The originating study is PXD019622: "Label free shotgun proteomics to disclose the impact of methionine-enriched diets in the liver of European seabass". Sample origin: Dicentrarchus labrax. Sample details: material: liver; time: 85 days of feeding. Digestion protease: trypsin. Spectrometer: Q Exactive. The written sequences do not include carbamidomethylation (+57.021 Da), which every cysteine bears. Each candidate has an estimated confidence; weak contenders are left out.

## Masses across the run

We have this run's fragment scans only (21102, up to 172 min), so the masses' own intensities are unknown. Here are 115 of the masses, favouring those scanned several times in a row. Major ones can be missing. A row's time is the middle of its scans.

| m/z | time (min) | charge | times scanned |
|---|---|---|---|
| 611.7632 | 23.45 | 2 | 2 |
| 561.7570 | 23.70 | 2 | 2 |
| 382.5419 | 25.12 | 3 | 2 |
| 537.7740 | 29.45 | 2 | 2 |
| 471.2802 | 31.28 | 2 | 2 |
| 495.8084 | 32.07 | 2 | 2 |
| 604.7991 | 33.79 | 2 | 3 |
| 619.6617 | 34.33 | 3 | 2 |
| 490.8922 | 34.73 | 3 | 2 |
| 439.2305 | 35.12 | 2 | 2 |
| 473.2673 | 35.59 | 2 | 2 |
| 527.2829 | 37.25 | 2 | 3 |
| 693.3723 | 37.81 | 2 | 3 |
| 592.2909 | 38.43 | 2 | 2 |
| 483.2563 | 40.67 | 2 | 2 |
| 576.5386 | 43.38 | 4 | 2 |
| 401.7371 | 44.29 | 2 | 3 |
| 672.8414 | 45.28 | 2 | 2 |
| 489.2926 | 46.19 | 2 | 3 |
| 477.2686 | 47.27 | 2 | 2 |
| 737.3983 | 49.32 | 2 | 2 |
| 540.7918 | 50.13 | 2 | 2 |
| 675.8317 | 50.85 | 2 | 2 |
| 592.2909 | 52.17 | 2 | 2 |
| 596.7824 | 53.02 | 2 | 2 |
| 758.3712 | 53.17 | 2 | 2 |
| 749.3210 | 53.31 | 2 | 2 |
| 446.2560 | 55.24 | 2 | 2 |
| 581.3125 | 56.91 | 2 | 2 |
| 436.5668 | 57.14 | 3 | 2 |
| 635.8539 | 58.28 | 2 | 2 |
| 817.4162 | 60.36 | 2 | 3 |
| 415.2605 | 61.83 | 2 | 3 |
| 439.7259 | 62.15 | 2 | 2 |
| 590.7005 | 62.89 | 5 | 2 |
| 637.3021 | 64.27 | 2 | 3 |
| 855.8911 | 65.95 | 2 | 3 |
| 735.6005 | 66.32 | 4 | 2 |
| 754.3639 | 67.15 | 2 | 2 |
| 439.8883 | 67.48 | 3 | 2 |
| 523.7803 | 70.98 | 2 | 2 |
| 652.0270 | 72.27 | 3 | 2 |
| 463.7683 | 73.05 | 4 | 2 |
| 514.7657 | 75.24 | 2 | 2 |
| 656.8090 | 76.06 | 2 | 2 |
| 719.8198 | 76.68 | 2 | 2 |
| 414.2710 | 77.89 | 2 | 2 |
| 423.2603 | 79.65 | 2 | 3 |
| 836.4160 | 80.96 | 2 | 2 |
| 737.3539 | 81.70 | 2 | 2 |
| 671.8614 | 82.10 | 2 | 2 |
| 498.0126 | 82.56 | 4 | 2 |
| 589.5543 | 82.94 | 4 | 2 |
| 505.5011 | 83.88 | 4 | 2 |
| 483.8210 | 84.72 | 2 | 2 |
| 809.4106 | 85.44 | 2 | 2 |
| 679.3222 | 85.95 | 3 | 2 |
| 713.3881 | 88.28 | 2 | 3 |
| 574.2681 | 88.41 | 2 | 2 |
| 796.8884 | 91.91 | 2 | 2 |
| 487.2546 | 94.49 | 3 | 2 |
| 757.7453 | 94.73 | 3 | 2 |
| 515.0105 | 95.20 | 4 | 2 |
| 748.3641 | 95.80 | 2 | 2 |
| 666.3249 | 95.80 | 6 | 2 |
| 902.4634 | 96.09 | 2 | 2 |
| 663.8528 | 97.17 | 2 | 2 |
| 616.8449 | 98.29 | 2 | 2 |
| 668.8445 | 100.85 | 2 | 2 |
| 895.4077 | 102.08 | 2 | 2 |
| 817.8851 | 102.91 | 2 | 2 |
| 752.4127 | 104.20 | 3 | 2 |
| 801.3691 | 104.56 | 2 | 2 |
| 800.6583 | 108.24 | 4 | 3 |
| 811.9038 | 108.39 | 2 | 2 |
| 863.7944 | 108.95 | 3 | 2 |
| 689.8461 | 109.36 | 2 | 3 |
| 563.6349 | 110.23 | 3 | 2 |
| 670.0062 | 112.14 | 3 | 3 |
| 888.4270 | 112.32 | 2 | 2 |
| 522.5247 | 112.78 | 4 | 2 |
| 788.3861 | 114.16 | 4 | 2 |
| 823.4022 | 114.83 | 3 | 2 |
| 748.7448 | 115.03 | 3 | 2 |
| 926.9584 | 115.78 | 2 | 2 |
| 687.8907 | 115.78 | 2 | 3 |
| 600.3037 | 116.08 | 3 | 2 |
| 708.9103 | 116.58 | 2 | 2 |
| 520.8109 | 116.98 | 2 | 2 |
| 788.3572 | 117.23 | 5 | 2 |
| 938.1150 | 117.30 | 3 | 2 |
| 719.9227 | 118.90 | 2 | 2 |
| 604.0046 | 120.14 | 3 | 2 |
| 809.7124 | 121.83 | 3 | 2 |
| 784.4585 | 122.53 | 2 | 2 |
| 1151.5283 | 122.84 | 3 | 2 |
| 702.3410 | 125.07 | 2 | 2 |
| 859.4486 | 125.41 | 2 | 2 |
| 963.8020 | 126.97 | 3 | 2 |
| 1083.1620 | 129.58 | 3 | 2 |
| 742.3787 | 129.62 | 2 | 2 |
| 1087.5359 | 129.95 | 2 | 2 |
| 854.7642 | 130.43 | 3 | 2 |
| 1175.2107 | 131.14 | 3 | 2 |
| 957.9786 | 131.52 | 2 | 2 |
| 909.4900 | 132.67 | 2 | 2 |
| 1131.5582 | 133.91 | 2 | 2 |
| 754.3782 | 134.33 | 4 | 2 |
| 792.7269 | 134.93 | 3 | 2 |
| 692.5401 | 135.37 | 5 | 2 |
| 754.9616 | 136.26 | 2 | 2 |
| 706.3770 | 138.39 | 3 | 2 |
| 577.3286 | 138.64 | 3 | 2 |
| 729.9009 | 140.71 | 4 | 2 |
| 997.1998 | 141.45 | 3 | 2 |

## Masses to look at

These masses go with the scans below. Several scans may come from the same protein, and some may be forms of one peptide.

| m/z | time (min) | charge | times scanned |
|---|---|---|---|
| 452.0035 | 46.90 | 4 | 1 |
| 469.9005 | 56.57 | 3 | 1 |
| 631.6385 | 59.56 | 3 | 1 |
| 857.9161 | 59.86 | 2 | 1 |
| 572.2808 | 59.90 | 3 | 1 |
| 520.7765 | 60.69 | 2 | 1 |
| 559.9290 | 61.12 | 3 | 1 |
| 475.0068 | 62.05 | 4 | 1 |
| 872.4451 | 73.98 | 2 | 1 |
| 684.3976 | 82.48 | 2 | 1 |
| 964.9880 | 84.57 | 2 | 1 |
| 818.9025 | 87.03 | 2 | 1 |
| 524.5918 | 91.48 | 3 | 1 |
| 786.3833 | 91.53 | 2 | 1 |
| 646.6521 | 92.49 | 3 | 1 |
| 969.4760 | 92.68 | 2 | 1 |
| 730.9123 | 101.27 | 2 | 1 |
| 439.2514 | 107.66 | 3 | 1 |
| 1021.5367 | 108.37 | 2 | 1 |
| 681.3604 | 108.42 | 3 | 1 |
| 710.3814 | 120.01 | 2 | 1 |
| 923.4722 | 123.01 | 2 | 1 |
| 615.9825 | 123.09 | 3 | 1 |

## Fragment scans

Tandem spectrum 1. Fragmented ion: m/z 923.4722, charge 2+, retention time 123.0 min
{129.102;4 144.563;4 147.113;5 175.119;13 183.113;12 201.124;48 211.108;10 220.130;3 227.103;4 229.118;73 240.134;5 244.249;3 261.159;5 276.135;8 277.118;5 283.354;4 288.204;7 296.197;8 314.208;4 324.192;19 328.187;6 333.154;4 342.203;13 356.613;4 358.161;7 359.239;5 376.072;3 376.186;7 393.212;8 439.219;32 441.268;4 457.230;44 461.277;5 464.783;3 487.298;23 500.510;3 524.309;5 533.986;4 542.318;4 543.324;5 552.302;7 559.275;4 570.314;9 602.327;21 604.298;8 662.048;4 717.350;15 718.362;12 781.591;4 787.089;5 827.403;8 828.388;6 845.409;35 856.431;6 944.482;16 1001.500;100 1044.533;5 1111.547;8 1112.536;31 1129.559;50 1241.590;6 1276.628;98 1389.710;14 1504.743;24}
Candidates:
- EVIDIFQGVQDDQALR [99%]
From: Succinate--CoA ligase [GDP-forming] subunit beta, mitochondrial (SUCLG2, A0A8P4GB30)
Identified fragments: 175.119 = y1, 201.124 = a2, 211.108 = b2-H2O, 229.118 = b2, 261.159 = internal-IF, 276.135 = internal-FQ, 288.204 = y2, 314.208 = a3, 324.192 = b3-H2O, 328.187 = internal-VID, 333.154 = internal-FQG, 342.203 = b3, 359.239 = y3, 376.186 = internal-DIF, 439.219 = b4-H2O, 441.268 = internal-VIDI, 457.230 = b4, 487.298 = y4, 542.318 = a5, 552.302 = b5-H2O, 570.314 = b5, 602.327 = y5, 717.350 = y6, 827.403 = y7-H2O, 828.388 = y7-NH3, 845.409 = y7, 944.482 = y8, 1001.500 = y9, 1111.547 = y10-H2O, 1112.536 = y10-NH3, 1129.559 = y10, 1276.628 = y11, 1389.710 = y12, 1504.743 = y13

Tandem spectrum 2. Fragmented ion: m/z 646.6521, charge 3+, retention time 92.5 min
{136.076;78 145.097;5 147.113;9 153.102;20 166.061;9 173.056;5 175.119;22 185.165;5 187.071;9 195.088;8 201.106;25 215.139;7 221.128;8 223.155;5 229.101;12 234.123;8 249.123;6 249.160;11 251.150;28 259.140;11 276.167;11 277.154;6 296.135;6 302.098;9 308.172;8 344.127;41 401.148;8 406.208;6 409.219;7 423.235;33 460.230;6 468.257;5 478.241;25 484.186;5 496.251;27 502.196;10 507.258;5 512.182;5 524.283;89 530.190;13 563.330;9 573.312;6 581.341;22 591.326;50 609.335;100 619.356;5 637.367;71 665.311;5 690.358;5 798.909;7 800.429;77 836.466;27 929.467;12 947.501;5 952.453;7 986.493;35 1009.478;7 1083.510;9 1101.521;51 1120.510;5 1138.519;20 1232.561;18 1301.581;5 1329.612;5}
Candidates:
- IHGTSIPMDGEYLTFTR [99%]
From: Aldehyde dehydrogenase 1 family, member A2 (A0A8C4GT73)
Identified fragments: 136.076 = immonium Y, 173.056 = internal-DG, 175.119 = y1, 187.071 = internal-GE, 195.088 = internal-HG, 201.106 = internal-PM-CO, 215.139 = internal-LT, 221.128 = internal-TF-CO, 223.155 = a2, 229.101 = internal-PM, 249.123 = internal-TF, 249.160 = internal-YL-CO, 251.150 = b2, 259.140 = y2-NH3, 276.167 = y2, 277.154 = internal-YL, 296.135 = internal-HGT, 302.098 = internal-DGE, 308.172 = b3, 344.127 = internal-PMD, 401.148 = internal-PMDG, 406.208 = y3-NH3, 409.219 = b4, 423.235 = y3, 468.257 = a5, 478.241 = b5-H2O, 496.251 = b5, 507.258 = y4-NH3, 524.283 = y4, 530.190 = internal-PMDGE, 581.341 = a6, 591.326 = b6-H2O, 609.335 = b6, 619.356 = y5-H2O, 637.367 = y5, 665.311 = y11++, 800.429 = y6, 929.467 = y7, 952.453 = b9, 986.493 = y8, 1009.478 = b10, 1083.510 = y9-H2O, 1101.521 = y9, 1120.510 = b11-H2O, 1138.519 = b11, 1232.561 = y10, 1301.581 = b12, 1329.612 = y11

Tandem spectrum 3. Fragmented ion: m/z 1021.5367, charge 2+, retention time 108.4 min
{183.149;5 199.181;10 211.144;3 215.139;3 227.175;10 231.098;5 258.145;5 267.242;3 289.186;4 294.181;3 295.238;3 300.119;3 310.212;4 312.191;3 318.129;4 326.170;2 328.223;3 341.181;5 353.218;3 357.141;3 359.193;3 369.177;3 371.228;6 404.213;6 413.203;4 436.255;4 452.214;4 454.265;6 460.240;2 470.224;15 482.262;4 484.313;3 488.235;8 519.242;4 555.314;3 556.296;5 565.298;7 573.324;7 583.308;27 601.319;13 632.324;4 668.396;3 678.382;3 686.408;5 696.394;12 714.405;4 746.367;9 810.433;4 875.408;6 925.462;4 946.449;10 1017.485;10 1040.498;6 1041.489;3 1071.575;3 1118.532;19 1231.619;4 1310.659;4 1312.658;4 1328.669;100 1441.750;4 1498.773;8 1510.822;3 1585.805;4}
Candidates:
- ILTESGLPITAAENLDDAAK [99%]
From: Succinate--CoA ligase [GDP-forming] subunit beta, mitochondrial (SUCLG2, A0A8P4GB30)
Identified fragments: 183.149 = internal-LP-CO, 199.181 = a2, 211.144 = internal-LP, 215.139 = internal-LT, 227.175 = b2, 231.098 = internal-TE, 258.145 = internal-SGL, 289.186 = y3, 294.181 = internal-PIT-H2O, 300.119 = internal-TES-H2O, 310.212 = b3-H2O, 312.191 = internal-PIT, 318.129 = internal-TES, 328.223 = b3, 404.213 = y4, 454.265 = internal-PITAA, 519.242 = y5, 573.324 = a6, 583.308 = b6-H2O, 601.319 = b6, 632.324 = y6, 686.408 = a7, 696.394 = b7-H2O, 714.405 = b7, 746.367 = y7, 875.408 = y8, 946.449 = y9, 1017.485 = y10, 1118.532 = y11, 1231.619 = y12, 1310.659 = y13-H2O, 1328.669 = y13, 1441.750 = y14, 1498.773 = y15, 1585.805 = y16

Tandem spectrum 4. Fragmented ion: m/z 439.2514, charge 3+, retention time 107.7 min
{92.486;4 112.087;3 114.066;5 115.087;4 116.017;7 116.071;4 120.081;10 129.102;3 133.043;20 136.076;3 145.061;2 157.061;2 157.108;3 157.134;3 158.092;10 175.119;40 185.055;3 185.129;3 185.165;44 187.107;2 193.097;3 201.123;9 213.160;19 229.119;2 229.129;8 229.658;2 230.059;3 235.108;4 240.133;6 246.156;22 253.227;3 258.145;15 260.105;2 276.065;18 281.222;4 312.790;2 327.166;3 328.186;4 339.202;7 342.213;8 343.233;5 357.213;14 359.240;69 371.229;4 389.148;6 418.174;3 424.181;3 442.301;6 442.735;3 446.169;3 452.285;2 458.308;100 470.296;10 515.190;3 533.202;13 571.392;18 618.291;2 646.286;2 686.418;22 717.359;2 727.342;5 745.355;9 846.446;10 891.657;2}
Candidates:
- VLSGLCDIVLAR [99%]
From: ornithine carbamoyltransferase (A0A8P4GFH9)
Identified fragments: 112.087 = immonium R-NH3, 133.043 = immonium C(cam), 145.061 = internal-SG, 157.108 = y1-H2O, 157.134 = internal-LA-CO, 158.092 = y1-NH3, 175.119 = y1, 185.129 = internal-LA, 185.165 = a2, 201.123 = internal-LS, 213.160 = b2, 229.119 = internal-DI, 229.129 = y2-NH3, 229.658 = y4++, 240.133 = internal-LSG-H2O, 246.156 = y2, 258.145 = internal-LSG, 276.065 = internal-CD, 328.186 = internal-DIV, 339.202 = b4-H2O, 342.213 = y3-NH3, 357.213 = b4, 359.240 = y3, 371.229 = internal-LSGL, 389.148 = internal-LCD, 418.174 = internal-SGLC, 442.301 = a5, 446.169 = internal-GLCD, 452.285 = b5-H2O, 458.308 = y4, 470.296 = b5, 571.392 = y5, 686.418 = y6, 717.359 = a7, 727.342 = b7-H2O, 745.355 = b7, 846.446 = y7

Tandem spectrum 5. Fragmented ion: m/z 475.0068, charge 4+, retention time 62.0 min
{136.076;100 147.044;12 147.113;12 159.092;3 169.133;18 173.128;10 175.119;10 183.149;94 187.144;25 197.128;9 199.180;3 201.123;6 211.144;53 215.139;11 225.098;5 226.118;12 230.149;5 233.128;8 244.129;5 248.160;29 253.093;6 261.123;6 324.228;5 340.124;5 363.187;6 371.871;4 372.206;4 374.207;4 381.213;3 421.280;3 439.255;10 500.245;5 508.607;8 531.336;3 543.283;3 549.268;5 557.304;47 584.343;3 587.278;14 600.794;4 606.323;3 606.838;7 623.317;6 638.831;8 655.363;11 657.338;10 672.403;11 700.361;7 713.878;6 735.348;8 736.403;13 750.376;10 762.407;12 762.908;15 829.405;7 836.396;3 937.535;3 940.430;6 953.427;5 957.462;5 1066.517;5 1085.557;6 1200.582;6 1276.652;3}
Candidates: unassigned

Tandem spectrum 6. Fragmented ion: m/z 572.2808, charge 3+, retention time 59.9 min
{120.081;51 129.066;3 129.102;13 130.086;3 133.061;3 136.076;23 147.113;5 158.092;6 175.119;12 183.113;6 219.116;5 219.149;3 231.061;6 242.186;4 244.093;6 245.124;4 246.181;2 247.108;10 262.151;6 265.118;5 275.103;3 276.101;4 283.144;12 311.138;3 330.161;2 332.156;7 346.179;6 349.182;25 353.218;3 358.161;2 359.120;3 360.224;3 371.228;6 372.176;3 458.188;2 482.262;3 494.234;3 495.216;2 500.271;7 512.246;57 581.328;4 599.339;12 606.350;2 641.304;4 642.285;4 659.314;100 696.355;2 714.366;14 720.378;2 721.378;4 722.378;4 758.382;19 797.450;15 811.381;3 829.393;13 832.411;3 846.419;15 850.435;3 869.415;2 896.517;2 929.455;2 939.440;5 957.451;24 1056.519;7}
Candidates:
- KLEEVDDQVFYSSR [99%]
From: ornithine carbamoyltransferase (A0A8P4GFH9)
Identified fragments: 120.081 = immonium F, 136.076 = immonium Y, 158.092 = y1-NH3, 175.119 = y1, 231.061 = internal-DD, 242.186 = b2, 244.093 = internal-DQ, 245.124 = y2-NH3, 262.151 = y2, 283.144 = internal-FY-CO, 311.138 = internal-FY, 330.161 = y5++, 332.156 = y3-NH3, 349.182 = y3, 353.218 = b3-H2O, 358.161 = internal-EEV, 359.120 = internal-DDQ, 371.228 = b3, 372.176 = internal-LEE, 458.188 = internal-VDDQ, 482.262 = b4-H2O, 494.234 = y4-H2O, 495.216 = y4-NH3, 500.271 = b4, 512.246 = y4, 581.328 = b5-H2O, 599.339 = b5, 641.304 = y5-H2O, 642.285 = y5-NH3, 659.314 = y5, 696.355 = b6-H2O, 714.366 = b6, 758.382 = y6, 811.381 = b7-H2O, 829.393 = b7, 869.415 = y7-NH3, 929.455 = a8, 939.440 = b8-H2O, 957.451 = b8, 1056.519 = b9

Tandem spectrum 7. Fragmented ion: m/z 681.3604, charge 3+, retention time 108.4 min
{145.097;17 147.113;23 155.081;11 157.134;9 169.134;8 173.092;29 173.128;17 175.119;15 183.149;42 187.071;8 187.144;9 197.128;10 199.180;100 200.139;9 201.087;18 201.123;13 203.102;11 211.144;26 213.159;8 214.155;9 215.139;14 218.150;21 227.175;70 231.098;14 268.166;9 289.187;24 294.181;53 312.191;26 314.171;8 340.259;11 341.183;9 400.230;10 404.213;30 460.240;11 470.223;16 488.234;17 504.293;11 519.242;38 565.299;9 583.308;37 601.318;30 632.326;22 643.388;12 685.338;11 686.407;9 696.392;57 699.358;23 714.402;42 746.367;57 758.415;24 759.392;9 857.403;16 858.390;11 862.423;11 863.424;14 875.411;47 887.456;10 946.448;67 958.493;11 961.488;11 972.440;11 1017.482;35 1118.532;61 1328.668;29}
Same neutral mass as scan 3, at another charge and at about the same time. The peaks in common include that scan's y5, y6, y7, y8, y9, y10, y11 and y13.
Candidates:
- ILTESGLPITAAENLDDAAK [99%]
From: Succinate--CoA ligase [GDP-forming] subunit beta, mitochondrial (SUCLG2, A0A8P4GB30)
Identified fragments: 145.097 = y3++, 147.113 = y1, 155.081 = internal-TA-H2O, 173.092 = internal-TA, 183.149 = internal-LP-CO, 187.071 = internal-DA, 187.144 = internal-LT-CO, 197.128 = internal-LT-H2O, 199.180 = a2, 200.139 = y2-H2O, 201.087 = internal-AE, 201.123 = y2-NH3, 203.102 = internal-TE-CO, 211.144 = internal-LP, 215.139 = internal-LT, 218.150 = y2, 227.175 = b2, 231.098 = internal-TE, 268.166 = internal-GLP, 289.187 = y3, 294.181 = internal-PIT-H2O, 312.191 = internal-PIT, 404.213 = y4, 519.242 = y5, 583.308 = b6-H2O, 601.318 = b6, 632.326 = y6, 686.407 = a7, 696.392 = b7-H2O, 714.402 = b7, 746.367 = y7, 857.403 = y8-H2O, 858.390 = y8-NH3, 875.411 = y8, 946.448 = y9, 1017.482 = y10, 1118.532 = y11, 1328.668 = y13

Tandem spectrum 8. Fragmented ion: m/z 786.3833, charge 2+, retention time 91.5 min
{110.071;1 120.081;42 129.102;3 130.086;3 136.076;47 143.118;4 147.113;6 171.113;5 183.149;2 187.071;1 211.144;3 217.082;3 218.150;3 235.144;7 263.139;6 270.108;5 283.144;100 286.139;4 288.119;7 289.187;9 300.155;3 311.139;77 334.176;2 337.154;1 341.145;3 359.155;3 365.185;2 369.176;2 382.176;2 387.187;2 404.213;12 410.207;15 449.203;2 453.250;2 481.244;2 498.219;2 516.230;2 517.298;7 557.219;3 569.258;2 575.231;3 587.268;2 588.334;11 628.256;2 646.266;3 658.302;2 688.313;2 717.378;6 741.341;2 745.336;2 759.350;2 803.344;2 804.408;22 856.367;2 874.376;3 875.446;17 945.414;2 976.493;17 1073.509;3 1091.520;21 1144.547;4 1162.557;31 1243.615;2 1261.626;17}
Candidates:
- FYVADTASEALDAAK [99%]
From: Succinate--CoA ligase [GDP-forming] subunit beta, mitochondrial (SUCLG2, A0A8P4GB30)
Identified fragments: 120.081 = immonium F, 129.102 = y1-H2O, 130.086 = y1-NH3, 136.076 = immonium Y, 143.118 = internal-VA-CO, 147.113 = y1, 171.113 = internal-VA, 187.071 = internal-AD, 217.082 = internal-DT, 218.150 = y2, 235.144 = internal-YV-CO, 263.139 = internal-YV, 270.108 = internal-ADT-H2O, 283.144 = a2, 286.139 = internal-VAD, 288.119 = internal-ADT, 289.187 = y3, 300.155 = internal-ALD, 311.139 = b2, 334.176 = internal-YVA, 359.155 = internal-ADTA, 387.187 = y4-NH3, 404.213 = y4, 410.207 = b3, 449.203 = internal-YVAD, 453.250 = a4, 481.244 = b4, 517.298 = y5, 588.334 = y6, 717.378 = y7, 804.408 = y8, 875.446 = y9, 976.493 = y10, 1073.509 = y11-H2O, 1091.520 = y11, 1144.547 = y12-H2O, 1162.557 = y12, 1243.615 = y13-H2O, 1261.626 = y13

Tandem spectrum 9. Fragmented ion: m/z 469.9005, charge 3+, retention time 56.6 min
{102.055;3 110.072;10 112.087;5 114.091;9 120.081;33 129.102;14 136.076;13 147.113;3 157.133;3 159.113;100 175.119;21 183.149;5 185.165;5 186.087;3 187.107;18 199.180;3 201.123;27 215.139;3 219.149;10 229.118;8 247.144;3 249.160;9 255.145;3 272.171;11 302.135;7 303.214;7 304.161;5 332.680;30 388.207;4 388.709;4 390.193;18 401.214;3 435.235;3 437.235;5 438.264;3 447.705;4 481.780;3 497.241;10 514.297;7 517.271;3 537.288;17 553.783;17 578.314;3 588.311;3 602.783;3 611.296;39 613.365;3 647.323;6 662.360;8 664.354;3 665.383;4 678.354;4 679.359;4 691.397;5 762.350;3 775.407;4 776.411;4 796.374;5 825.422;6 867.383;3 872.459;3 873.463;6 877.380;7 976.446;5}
Candidates:
- SVDIVDDGFRER [99%]
From: AMP deaminase (ampd2a, A0A8C4I0F2)
Identified fragments: 102.055 = immonium E, 112.087 = immonium R-NH3, 120.081 = immonium F, 159.113 = a2, 175.119 = y1, 187.107 = b2, 201.123 = internal-DI-CO, 229.118 = internal-DI, 302.135 = b3, 304.161 = y2, 332.680 = y5++, 390.193 = y6++, 447.705 = y7++, 497.241 = y8++, 553.783 = y9++, 602.783 = y10-NH3++, 611.296 = y10++, 647.323 = y5-NH3, 664.354 = y5, 762.350 = y6-NH3, 877.380 = y7-NH3, 976.446 = y8-NH3

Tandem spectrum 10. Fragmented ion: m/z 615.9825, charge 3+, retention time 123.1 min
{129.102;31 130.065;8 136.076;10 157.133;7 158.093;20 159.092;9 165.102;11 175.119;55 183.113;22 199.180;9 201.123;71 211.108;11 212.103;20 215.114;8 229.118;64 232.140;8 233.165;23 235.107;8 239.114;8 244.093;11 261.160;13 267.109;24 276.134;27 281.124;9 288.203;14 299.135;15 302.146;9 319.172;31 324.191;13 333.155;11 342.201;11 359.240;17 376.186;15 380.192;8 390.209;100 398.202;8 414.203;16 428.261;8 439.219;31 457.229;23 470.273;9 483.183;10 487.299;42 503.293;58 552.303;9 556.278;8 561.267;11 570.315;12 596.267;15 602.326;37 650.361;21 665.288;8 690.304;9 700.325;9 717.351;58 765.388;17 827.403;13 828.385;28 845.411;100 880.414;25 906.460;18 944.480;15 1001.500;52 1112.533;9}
The same neutral mass as scan 1, at another charge and at about the same time. Shared peaks include that scan's y2, y3, y4, y5, y6, y7, y8 and y9.
Candidates:
- EVIDIFQGVQDDQALR [99%]
From: Succinate--CoA ligase [GDP-forming] subunit beta, mitochondrial (SUCLG2, A0A8P4GB30)
Identified fragments: 158.093 = y1-NH3, 175.119 = y1, 201.123 = a2, 211.108 = b2-H2O, 229.118 = b2, 233.165 = internal-IF-CO, 244.093 = internal-QD, 261.160 = internal-IF, 276.134 = internal-FQ, 288.203 = y2, 324.191 = b3-H2O, 333.155 = internal-FQG, 342.201 = b3, 359.240 = y3, 376.186 = internal-DIF, 414.203 = y7-H2O++, 439.219 = b4-H2O, 457.229 = b4, 470.273 = y4-NH3, 487.299 = y4, 552.303 = b5-H2O, 556.278 = y10-H2O++, 570.315 = b5, 602.326 = y5, 700.325 = y6-NH3, 717.351 = y6, 827.403 = y7-H2O, 828.385 = y7-NH3, 845.411 = y7, 944.480 = y8, 1001.500 = y9, 1112.533 = y10-NH3

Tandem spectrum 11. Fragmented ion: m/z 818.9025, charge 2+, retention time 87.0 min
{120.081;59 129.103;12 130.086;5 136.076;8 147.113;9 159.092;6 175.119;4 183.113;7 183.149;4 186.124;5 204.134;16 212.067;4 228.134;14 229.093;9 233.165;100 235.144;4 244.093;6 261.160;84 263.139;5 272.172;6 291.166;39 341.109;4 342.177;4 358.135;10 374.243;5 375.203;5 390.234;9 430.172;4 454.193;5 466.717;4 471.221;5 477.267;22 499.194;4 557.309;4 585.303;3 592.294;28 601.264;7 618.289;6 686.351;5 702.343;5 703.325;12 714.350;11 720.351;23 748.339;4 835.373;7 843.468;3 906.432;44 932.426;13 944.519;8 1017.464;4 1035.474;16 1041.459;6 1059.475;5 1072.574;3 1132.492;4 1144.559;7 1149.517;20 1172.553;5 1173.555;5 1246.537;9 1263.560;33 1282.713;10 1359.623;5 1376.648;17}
Candidates:
- IFINNEWQDSVSGK [99%]
From: Aldehyde dehydrogenase 1 family, member A2 (A0A8C4GT73)
Identified fragments: 120.081 = immonium F, 129.103 = y1-H2O, 130.086 = y1-NH3, 147.113 = y1, 159.092 = immonium W, 186.124 = y2-H2O, 204.134 = y2, 228.134 = internal-IN, 229.093 = internal-NN, 233.165 = a2, 244.093 = internal-NE, 261.160 = b2, 291.166 = y3, 342.177 = internal-INN, 358.135 = internal-NNE, 374.243 = b3, 375.203 = internal-FIN, 390.234 = y4, 430.172 = internal-NEW, 471.221 = internal-INNE, 477.267 = y5, 585.303 = b5-NH3, 592.294 = y6, 702.343 = y7-H2O, 703.325 = y7-NH3, 714.350 = b6-NH3, 720.351 = y7, 906.432 = y8, 1017.464 = y9-H2O, 1035.474 = y9, 1132.492 = y10-NH3, 1149.517 = y10, 1246.537 = y11-NH3, 1263.560 = y11, 1359.623 = y12-NH3, 1376.648 = y12

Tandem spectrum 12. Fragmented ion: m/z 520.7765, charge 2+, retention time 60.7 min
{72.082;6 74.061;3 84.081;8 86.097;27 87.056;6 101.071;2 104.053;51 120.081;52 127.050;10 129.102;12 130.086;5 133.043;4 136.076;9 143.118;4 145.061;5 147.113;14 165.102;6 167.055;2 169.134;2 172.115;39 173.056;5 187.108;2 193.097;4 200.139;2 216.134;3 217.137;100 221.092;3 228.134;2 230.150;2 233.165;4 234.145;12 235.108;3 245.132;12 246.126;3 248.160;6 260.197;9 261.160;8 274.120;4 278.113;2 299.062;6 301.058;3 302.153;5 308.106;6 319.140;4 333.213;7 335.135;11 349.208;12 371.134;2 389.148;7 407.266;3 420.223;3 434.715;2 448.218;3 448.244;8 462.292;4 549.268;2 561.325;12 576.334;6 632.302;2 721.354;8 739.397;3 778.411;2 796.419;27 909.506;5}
Candidates:
- MLGYNLTTK [99%]
From: Succinate--CoA ligase [GDP-forming] subunit beta, mitochondrial (SUCLG2, A0A8P4GB30)
Identified fragments: 74.061 = immonium T, 84.081 = immonium K-NH3, 86.097 = immonium L/I, 87.056 = immonium N, 104.053 = immonium M, 129.102 = y1-H2O, 130.086 = y1-NH3, 136.076 = immonium Y, 147.113 = y1, 193.097 = internal-GY-CO, 200.139 = internal-NL-CO, 217.137 = a2, 221.092 = internal-GY, 228.134 = internal-NL, 230.150 = y2-H2O, 245.132 = b2, 248.160 = y2, 278.113 = internal-YN, 302.153 = b3, 335.135 = internal-GYN, 349.208 = y3, 448.218 = internal-LGYN, 462.292 = y4, 576.334 = y5, 739.397 = y6, 778.411 = y7-H2O, 796.419 = y7, 909.506 = y8

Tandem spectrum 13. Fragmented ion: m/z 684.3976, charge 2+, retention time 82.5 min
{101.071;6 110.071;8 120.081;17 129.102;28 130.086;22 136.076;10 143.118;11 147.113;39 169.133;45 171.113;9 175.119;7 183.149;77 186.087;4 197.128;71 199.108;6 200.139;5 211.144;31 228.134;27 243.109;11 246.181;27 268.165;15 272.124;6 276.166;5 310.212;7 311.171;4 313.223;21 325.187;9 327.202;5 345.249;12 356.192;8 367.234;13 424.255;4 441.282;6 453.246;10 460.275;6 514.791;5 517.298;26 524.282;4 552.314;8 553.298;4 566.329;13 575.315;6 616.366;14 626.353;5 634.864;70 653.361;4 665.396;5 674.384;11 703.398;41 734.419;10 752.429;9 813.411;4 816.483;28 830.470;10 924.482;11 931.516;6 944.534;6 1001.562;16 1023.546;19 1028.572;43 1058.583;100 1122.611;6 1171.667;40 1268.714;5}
Candidates:
- VPIGGQLSVGDVVK [99%]
From: UDP-glucose ceramide glucosyltransferase-like 1 (uggt1, A0A8C4EPZ9)
Identified fragments: 101.071 = immonium Q, 129.102 = y1-H2O, 130.086 = y1-NH3, 147.113 = y1, 169.133 = a2, 183.149 = internal-PI-CO, 186.087 = internal-GQ, 197.128 = b2, 211.144 = internal-PI, 243.109 = internal-GGQ, 246.181 = y2, 268.165 = internal-PIG, 272.124 = internal-VGD, 310.212 = b3, 325.187 = internal-PIGG, 345.249 = y3, 356.192 = internal-IGGQ, 367.234 = b4, 424.255 = b5, 453.246 = internal-PIGGQ, 460.275 = y4, 517.298 = y5, 552.314 = b6, 566.329 = internal-PIGGQL, 616.366 = y6, 626.353 = y13-NH3++, 634.864 = y13++, 665.396 = b7, 703.398 = y7, 734.419 = b8-H2O, 752.429 = b8, 816.483 = y8, 944.534 = y9, 1001.562 = y10, 1023.546 = b11, 1058.583 = y11, 1122.611 = b12, 1171.667 = y12, 1268.714 = y13
Further peaks fit a co-eluting peptide: LGGIPTGVVAVETR [z=2] - 171.113 = b2, 175.119 = y1, 228.134 = b3, 276.166 = y2, 575.315 = y5, 674.384 = y6, 830.470 = y8, 931.516 = y9, 1028.572 = y10

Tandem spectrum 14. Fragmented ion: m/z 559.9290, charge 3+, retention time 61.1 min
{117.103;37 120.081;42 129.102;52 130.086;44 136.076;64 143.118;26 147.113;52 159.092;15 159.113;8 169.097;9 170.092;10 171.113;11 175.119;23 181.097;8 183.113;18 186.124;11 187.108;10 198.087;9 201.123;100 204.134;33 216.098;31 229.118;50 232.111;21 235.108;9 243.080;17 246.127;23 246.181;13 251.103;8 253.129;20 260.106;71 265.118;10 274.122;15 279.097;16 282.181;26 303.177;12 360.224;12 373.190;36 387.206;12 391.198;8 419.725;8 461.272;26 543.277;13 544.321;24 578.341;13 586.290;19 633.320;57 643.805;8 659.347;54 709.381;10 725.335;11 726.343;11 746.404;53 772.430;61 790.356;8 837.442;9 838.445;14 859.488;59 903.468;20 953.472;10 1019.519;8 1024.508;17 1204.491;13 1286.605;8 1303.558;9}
Candidates:
- VEYDFADDRYSAVK [99%]
From: UDP-glucose ceramide glucosyltransferase-like 1 (uggt1, A0A8C4EPZ9)
Identified fragments: 120.081 = immonium F, 129.102 = y1-H2O, 130.086 = y1-NH3, 136.076 = immonium Y, 147.113 = y1, 159.113 = y3++, 201.123 = a2, 229.118 = b2, 246.181 = y2, 419.725 = y7++, 586.290 = y10++, 643.805 = y11++, 725.335 = y12++, 838.445 = y7, 953.472 = y8, 1024.508 = y9, 1286.605 = y11

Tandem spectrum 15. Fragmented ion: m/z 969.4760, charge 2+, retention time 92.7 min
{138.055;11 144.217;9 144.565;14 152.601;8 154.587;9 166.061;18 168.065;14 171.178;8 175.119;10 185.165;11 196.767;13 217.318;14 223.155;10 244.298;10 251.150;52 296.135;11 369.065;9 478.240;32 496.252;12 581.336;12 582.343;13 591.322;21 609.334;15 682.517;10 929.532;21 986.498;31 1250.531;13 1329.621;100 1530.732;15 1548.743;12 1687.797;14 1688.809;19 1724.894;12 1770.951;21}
The same neutral mass as scan 2, in a different charge state and at about the same time. Shared peaks include scan 2's b2, b5, b6, y1, y8 and y11.
Candidates:
- IHGTSIPMDGEYLTFTR [90%]
From: Aldehyde dehydrogenase 1 family, member A2 (A0A8C4GT73)
Identified fragments: 175.119 = y1, 223.155 = a2, 251.150 = b2, 296.135 = internal-HGT, 478.240 = b5-H2O, 496.252 = b5, 591.322 = b6-H2O, 609.334 = b6, 986.498 = y8, 1329.621 = y11, 1687.797 = y15, 1688.809 = y15 isotope

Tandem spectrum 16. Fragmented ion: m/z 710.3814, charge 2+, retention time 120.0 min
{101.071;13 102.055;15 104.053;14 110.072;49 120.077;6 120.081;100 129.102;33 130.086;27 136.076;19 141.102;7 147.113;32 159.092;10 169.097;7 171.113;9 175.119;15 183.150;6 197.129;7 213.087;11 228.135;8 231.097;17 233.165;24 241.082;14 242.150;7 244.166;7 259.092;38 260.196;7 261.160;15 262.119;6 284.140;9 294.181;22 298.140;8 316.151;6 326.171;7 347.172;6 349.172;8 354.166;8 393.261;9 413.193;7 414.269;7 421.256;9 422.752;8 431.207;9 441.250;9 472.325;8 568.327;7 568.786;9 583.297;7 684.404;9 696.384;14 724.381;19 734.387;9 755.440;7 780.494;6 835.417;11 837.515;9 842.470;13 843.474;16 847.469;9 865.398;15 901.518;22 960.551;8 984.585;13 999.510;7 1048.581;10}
Candidates:
- IGLHFQPWFFK [99%]
From: Delta(24)-sterol reductase (dhcr24, A0A8C4E4I6)
Identified fragments: 101.071 = immonium Q, 110.072 = immonium H, 120.081 = immonium F, 129.102 = y1-H2O, 130.086 = y1-NH3, 147.113 = y1, 159.092 = immonium W, 171.113 = b2, 294.181 = y2, 393.261 = a4, 413.193 = internal-HFQ, 421.256 = b4, 431.207 = internal-PWF, 441.250 = y3, 568.327 = b5, 568.786 = y8++, 696.384 = b6, 724.381 = y5, 835.417 = y6-NH3, 999.510 = y7

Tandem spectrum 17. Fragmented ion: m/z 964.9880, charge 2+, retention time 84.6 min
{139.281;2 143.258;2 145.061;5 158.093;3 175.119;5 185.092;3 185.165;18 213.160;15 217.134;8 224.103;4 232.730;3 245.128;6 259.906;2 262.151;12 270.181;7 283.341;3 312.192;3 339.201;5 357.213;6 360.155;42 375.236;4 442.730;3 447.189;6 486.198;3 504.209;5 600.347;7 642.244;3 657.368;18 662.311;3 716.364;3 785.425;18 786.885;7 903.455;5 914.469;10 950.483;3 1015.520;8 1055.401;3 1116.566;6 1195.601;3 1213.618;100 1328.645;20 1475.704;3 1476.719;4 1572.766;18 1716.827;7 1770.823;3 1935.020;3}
Candidates:
- IVGSPFDPTTEQGPQISR [99%]
From: Aldehyde dehydrogenase 1 family, member A2 (A0A8C4GT73)
Identified fragments: 145.061 = internal-GS, 158.093 = y1-NH3, 175.119 = y1, 185.092 = internal-SP, 185.165 = a2, 213.160 = b2, 245.128 = y2-NH3, 262.151 = y2, 270.181 = b3, 339.201 = b4-H2O, 357.213 = b4, 360.155 = internal-PFD, 375.236 = y3, 447.189 = internal-SPFD, 600.347 = y5, 657.368 = y6, 716.364 = b7, 785.425 = y7, 786.885 = y14++, 914.469 = b9, 1116.566 = y10, 1195.601 = y11-H2O, 1213.618 = y11, 1328.645 = y12, 1475.704 = y13, 1476.719 = y13 isotope, 1572.766 = y14, 1716.827 = y16

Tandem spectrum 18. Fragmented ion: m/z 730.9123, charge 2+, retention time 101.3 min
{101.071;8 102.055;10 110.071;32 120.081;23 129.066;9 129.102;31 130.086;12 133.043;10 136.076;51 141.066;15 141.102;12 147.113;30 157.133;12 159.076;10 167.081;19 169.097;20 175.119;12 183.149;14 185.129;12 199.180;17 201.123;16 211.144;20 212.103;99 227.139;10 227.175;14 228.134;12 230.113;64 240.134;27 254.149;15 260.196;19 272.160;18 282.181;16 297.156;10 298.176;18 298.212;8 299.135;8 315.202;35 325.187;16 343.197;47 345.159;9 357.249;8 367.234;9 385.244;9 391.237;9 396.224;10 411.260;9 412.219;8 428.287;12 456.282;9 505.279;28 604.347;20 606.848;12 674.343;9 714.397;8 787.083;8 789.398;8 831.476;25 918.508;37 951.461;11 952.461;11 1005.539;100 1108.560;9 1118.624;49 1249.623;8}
Candidates:
- ASALLSSVQVNMLK [99%]
From: UDP-glucose ceramide glucosyltransferase-like 1 (uggt1, A0A8C4EPZ9)
Identified fragments: 101.071 = immonium Q, 129.102 = y1-H2O, 130.086 = y1-NH3, 141.066 = b2-H2O, 147.113 = y1, 157.133 = internal-AL-CO, 159.076 = b2, 185.129 = internal-AL, 199.180 = internal-LL-CO, 201.123 = internal-LS, 212.103 = b3-H2O, 227.175 = internal-LL, 228.134 = internal-VQ, 230.113 = b3, 254.149 = internal-SAL-H2O, 260.196 = y2, 272.160 = internal-SAL, 298.212 = internal-ALL, 315.202 = a4, 325.187 = b4-H2O, 343.197 = b4, 345.159 = internal-VNM, 385.244 = internal-SALL, 391.237 = y3, 428.287 = a5, 456.282 = b5, 505.279 = y4, 604.347 = y5, 831.476 = y7, 918.508 = y8, 1005.539 = y9, 1118.624 = y10

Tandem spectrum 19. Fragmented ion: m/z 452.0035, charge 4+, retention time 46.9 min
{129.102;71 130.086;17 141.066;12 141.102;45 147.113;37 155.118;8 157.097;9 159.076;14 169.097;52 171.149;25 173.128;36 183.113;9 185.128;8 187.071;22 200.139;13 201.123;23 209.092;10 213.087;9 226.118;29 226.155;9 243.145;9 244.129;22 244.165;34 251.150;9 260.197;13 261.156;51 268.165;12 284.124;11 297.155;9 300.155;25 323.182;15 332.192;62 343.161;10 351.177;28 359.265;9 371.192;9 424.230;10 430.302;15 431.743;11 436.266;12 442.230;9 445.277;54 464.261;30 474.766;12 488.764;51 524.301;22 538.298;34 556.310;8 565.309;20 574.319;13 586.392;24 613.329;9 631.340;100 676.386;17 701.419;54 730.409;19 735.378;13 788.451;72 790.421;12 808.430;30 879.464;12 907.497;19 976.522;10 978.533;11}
Candidates:
- GGVHLTKDPAVVGELANK [99%]
From: Succinate--CoA ligase [GDP-forming] subunit beta, mitochondrial (SUCLG2, A0A8P4GB30)
Identified fragments: 129.102 = y1-H2O, 130.086 = y1-NH3, 141.102 = internal-PA-CO, 147.113 = y1, 157.097 = internal-GV, 159.076 = internal-GE-CO, 169.097 = internal-PA, 185.128 = internal-LA, 187.071 = internal-GE, 213.087 = internal-DP, 243.145 = y2-H2O, 244.129 = y2-NH3, 251.150 = internal-HL, 261.156 = y2, 268.165 = internal-PAV, 284.124 = internal-DPA, 300.155 = internal-GEL, 323.182 = a4, 332.192 = y3, 351.177 = b4, 371.192 = internal-GELA, 436.266 = a5, 442.230 = internal-TKDP, 445.277 = y4, 464.261 = b5, 488.764 = b10++, 538.298 = b11++, 556.310 = y5-H2O, 565.309 = b6, 574.319 = y5, 613.329 = y6-H2O, 631.340 = y6, 730.409 = y7, 790.421 = b8-H2O, 808.430 = b8, 976.522 = b10
Further peaks fit a co-eluting peptide: LSDGVAVLK [z=2] - 201.123 = b2, 260.197 = y2, 359.265 = y3, 430.302 = y4, 586.392 = y6, 701.419 = y7, 788.451 = y8

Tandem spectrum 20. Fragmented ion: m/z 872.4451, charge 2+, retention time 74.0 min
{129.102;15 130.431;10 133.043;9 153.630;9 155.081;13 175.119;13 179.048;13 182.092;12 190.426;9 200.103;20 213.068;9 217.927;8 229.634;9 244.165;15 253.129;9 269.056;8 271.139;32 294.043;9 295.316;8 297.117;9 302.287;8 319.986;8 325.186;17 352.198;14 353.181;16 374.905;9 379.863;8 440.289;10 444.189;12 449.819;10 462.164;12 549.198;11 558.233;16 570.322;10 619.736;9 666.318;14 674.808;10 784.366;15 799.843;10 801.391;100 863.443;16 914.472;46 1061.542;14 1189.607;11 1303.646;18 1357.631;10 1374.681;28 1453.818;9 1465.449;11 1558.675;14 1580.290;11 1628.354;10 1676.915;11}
Candidates:
- QAAVANQFIPMNTNPK [99%]
From: Alpha-adducin (add1, A0A8P4FZW2)
Identified fragments: 129.102 = y1-H2O, 182.092 = b2-H2O, 200.103 = b2, 244.165 = y2, 253.129 = b3-H2O, 271.139 = b3, 352.198 = b4-H2O, 353.181 = b4-NH3, 444.189 = internal-PMNT, 558.233 = internal-PMNTN, 666.318 = b7-NH3, 784.366 = y7-NH3, 801.391 = y7, 863.443 = precursor-H2O++, 914.472 = y8, 1061.542 = y9, 1189.607 = y10, 1303.646 = y11, 1374.681 = y12

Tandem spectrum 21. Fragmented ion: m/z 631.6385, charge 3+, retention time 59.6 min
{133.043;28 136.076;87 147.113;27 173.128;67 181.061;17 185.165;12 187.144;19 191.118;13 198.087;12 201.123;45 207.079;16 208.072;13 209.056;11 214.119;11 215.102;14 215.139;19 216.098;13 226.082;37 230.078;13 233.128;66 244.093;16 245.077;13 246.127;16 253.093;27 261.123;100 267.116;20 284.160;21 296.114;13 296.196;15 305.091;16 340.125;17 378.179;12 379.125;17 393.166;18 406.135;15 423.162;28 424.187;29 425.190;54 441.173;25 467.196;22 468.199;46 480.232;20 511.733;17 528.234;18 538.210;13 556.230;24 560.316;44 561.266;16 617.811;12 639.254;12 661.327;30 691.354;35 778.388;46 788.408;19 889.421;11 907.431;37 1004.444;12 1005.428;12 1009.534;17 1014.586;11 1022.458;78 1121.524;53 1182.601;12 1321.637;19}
Candidates:
- ENNTLSLVDESMGNNKK [99%]
From: Starch-binding domain-containing protein 1 (stbd1, A0A8C4GWW7)
Identified fragments: 147.113 = y1, 216.098 = a2, 226.082 = b2-H2O, 244.093 = b2, 340.125 = b3-H2O, 441.173 = b4-H2O, 511.733 = y9++, 560.316 = y5, 561.266 = y10++, 617.811 = y11++, 661.327 = y12++, 691.354 = y6, 778.388 = y7, 889.421 = y8-H2O, 907.431 = y8, 1004.444 = y9-H2O, 1005.428 = y9-NH3, 1022.458 = y9, 1121.524 = y10, 1321.637 = y12

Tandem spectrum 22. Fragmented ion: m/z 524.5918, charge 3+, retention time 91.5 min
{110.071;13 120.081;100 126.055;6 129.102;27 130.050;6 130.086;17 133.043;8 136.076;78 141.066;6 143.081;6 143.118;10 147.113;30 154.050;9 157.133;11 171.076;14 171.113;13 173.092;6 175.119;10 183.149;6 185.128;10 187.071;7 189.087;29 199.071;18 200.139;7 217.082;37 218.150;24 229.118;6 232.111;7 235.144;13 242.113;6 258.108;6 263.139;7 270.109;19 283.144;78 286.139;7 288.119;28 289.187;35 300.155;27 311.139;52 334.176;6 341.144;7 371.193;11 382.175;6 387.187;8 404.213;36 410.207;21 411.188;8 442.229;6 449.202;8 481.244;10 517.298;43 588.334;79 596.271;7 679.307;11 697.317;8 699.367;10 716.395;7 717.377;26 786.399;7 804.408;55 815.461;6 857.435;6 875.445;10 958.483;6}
The same neutral mass as scan 8, in a different charge state and at about the same time. The peaks in common include that scan's y2, y3, y4, y5, y6, y7, y8 and y9.
Candidates:
- FYVADTASEALDAAK [99%]
From: Succinate--CoA ligase [GDP-forming] subunit beta, mitochondrial (SUCLG2, A0A8P4GB30)
Identified fragments: 120.081 = immonium F, 129.102 = y1-H2O, 130.086 = y1-NH3, 136.076 = immonium Y, 143.081 = internal-AA, 143.118 = internal-VA-CO, 147.113 = y1, 157.133 = internal-AL-CO, 171.113 = internal-VA, 173.092 = internal-TA, 185.128 = internal-AL, 187.071 = internal-AD, 189.087 = internal-DT-CO, 199.071 = internal-DT-H2O, 200.139 = y2-H2O, 217.082 = internal-DT, 218.150 = y2, 229.118 = internal-LD, 235.144 = internal-YV-CO, 258.108 = internal-DAA, 263.139 = internal-YV, 270.109 = internal-ADT-H2O, 283.144 = a2, 286.139 = internal-VAD, 288.119 = internal-ADT, 289.187 = y3, 300.155 = internal-ALD, 311.139 = b2, 334.176 = internal-YVA, 371.193 = internal-ALDA, 387.187 = y4-NH3, 404.213 = y4, 410.207 = b3, 449.202 = internal-YVAD, 481.244 = b4, 517.298 = y5, 588.334 = y6, 596.271 = b5, 679.307 = b6-H2O, 697.317 = b6, 699.367 = y7-H2O, 717.377 = y7, 786.399 = y8-H2O, 804.408 = y8, 857.435 = y9-H2O, 875.445 = y9, 958.483 = y10-H2O

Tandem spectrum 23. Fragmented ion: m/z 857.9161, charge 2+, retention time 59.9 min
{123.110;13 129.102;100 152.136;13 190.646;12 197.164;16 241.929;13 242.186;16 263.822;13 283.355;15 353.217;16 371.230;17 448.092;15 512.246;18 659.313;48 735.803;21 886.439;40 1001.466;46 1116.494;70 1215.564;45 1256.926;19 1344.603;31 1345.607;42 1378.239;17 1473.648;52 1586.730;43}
Same neutral mass as scan 6, in a different charge state and at about the same time. Shared peaks include that scan's b2, b3, y4 and y5.
Candidates:
- KLEEVDDQVFYSSR [99%]
From: ornithine carbamoyltransferase (A0A8P4GFH9)
Identified fragments: 242.186 = b2, 353.217 = b3-H2O, 371.230 = b3, 512.246 = y4, 659.313 = y5, 886.439 = y7, 1001.466 = y8, 1116.494 = y9, 1215.564 = y10, 1344.603 = y11, 1345.607 = y11 isotope, 1473.648 = y12, 1586.730 = y13

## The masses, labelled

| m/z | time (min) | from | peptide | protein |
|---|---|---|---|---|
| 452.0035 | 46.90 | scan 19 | GGVHLTKDPAVVGELANK | SUCLG2 |
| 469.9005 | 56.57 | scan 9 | SVDIVDDGFRER | ampd2a |
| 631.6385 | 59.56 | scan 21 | ENNTLSLVDESMGNNKK | stbd1 |
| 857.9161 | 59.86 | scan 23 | KLEEVDDQVFYSSR | ornithine carbamoyltransferase (A0A8P4GFH9) |
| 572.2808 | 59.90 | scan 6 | KLEEVDDQVFYSSR | ornithine carbamoyltransferase (A0A8P4GFH9) |
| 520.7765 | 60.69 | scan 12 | MLGYNLTTK | SUCLG2 |
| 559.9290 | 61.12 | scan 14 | VEYDFADDRYSAVK | uggt1 |
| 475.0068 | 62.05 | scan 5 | not assigned | - |
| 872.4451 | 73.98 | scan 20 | QAAVANQFIPMNTNPK | add1 |
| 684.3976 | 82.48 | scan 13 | VPIGGQLSVGDVVK | uggt1 |
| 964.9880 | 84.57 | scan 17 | IVGSPFDPTTEQGPQISR | Aldehyde dehydrogenase 1 family, member A2 (A0A8C4GT73) |
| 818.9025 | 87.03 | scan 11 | IFINNEWQDSVSGK | Aldehyde dehydrogenase 1 family, member A2 (A0A8C4GT73) |
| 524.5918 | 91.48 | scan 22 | FYVADTASEALDAAK | SUCLG2 |
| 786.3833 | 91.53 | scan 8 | FYVADTASEALDAAK | SUCLG2 |
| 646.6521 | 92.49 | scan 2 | IHGTSIPMDGEYLTFTR | Aldehyde dehydrogenase 1 family, member A2 (A0A8C4GT73) |
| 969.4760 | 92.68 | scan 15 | IHGTSIPMDGEYLTFTR | Aldehyde dehydrogenase 1 family, member A2 (A0A8C4GT73) |
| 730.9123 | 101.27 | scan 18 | ASALLSSVQVNMLK | uggt1 |
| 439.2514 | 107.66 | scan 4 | VLSGLCDIVLAR | ornithine carbamoyltransferase (A0A8P4GFH9) |
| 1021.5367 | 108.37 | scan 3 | ILTESGLPITAAENLDDAAK | SUCLG2 |
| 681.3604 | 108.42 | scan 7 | ILTESGLPITAAENLDDAAK | SUCLG2 |
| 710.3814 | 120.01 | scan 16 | IGLHFQPWFFK | dhcr24 |
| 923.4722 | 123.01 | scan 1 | EVIDIFQGVQDDQALR | SUCLG2 |
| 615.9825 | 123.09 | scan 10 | EVIDIFQGVQDDQALR | SUCLG2 |

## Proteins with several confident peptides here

- Scans 1, 3, 7, 8, 10, 12, 19 and 22: 5 peptides of Succinate--CoA ligase [GDP-forming] subunit beta, mitochondrial (SUCLG2, A0A8P4GB30). These scans cover residues 59-73, 111-137, 200-215 and 413-432 of its 440 residues.
- Scans 2, 11, 15 and 17: 3 peptides of Aldehyde dehydrogenase 1 family, member A2 (A0A8C4GT73). These scans cover residues 68-81, 185-201 and 376-393 of its 546 residues.
- Scans 4, 6 and 23: 2 peptides of ornithine carbamoyltransferase (A0A8P4GFH9). These scans cover residues 104-115 and 281-294 of its 328 residues.
- Scans 13, 14 and 18: 3 peptides of UDP-glucose ceramide glucosyltransferase-like 1 (uggt1, A0A8C4EPZ9). These scans cover residues 97-110, 569-582 and 955-968 of its 1538 residues.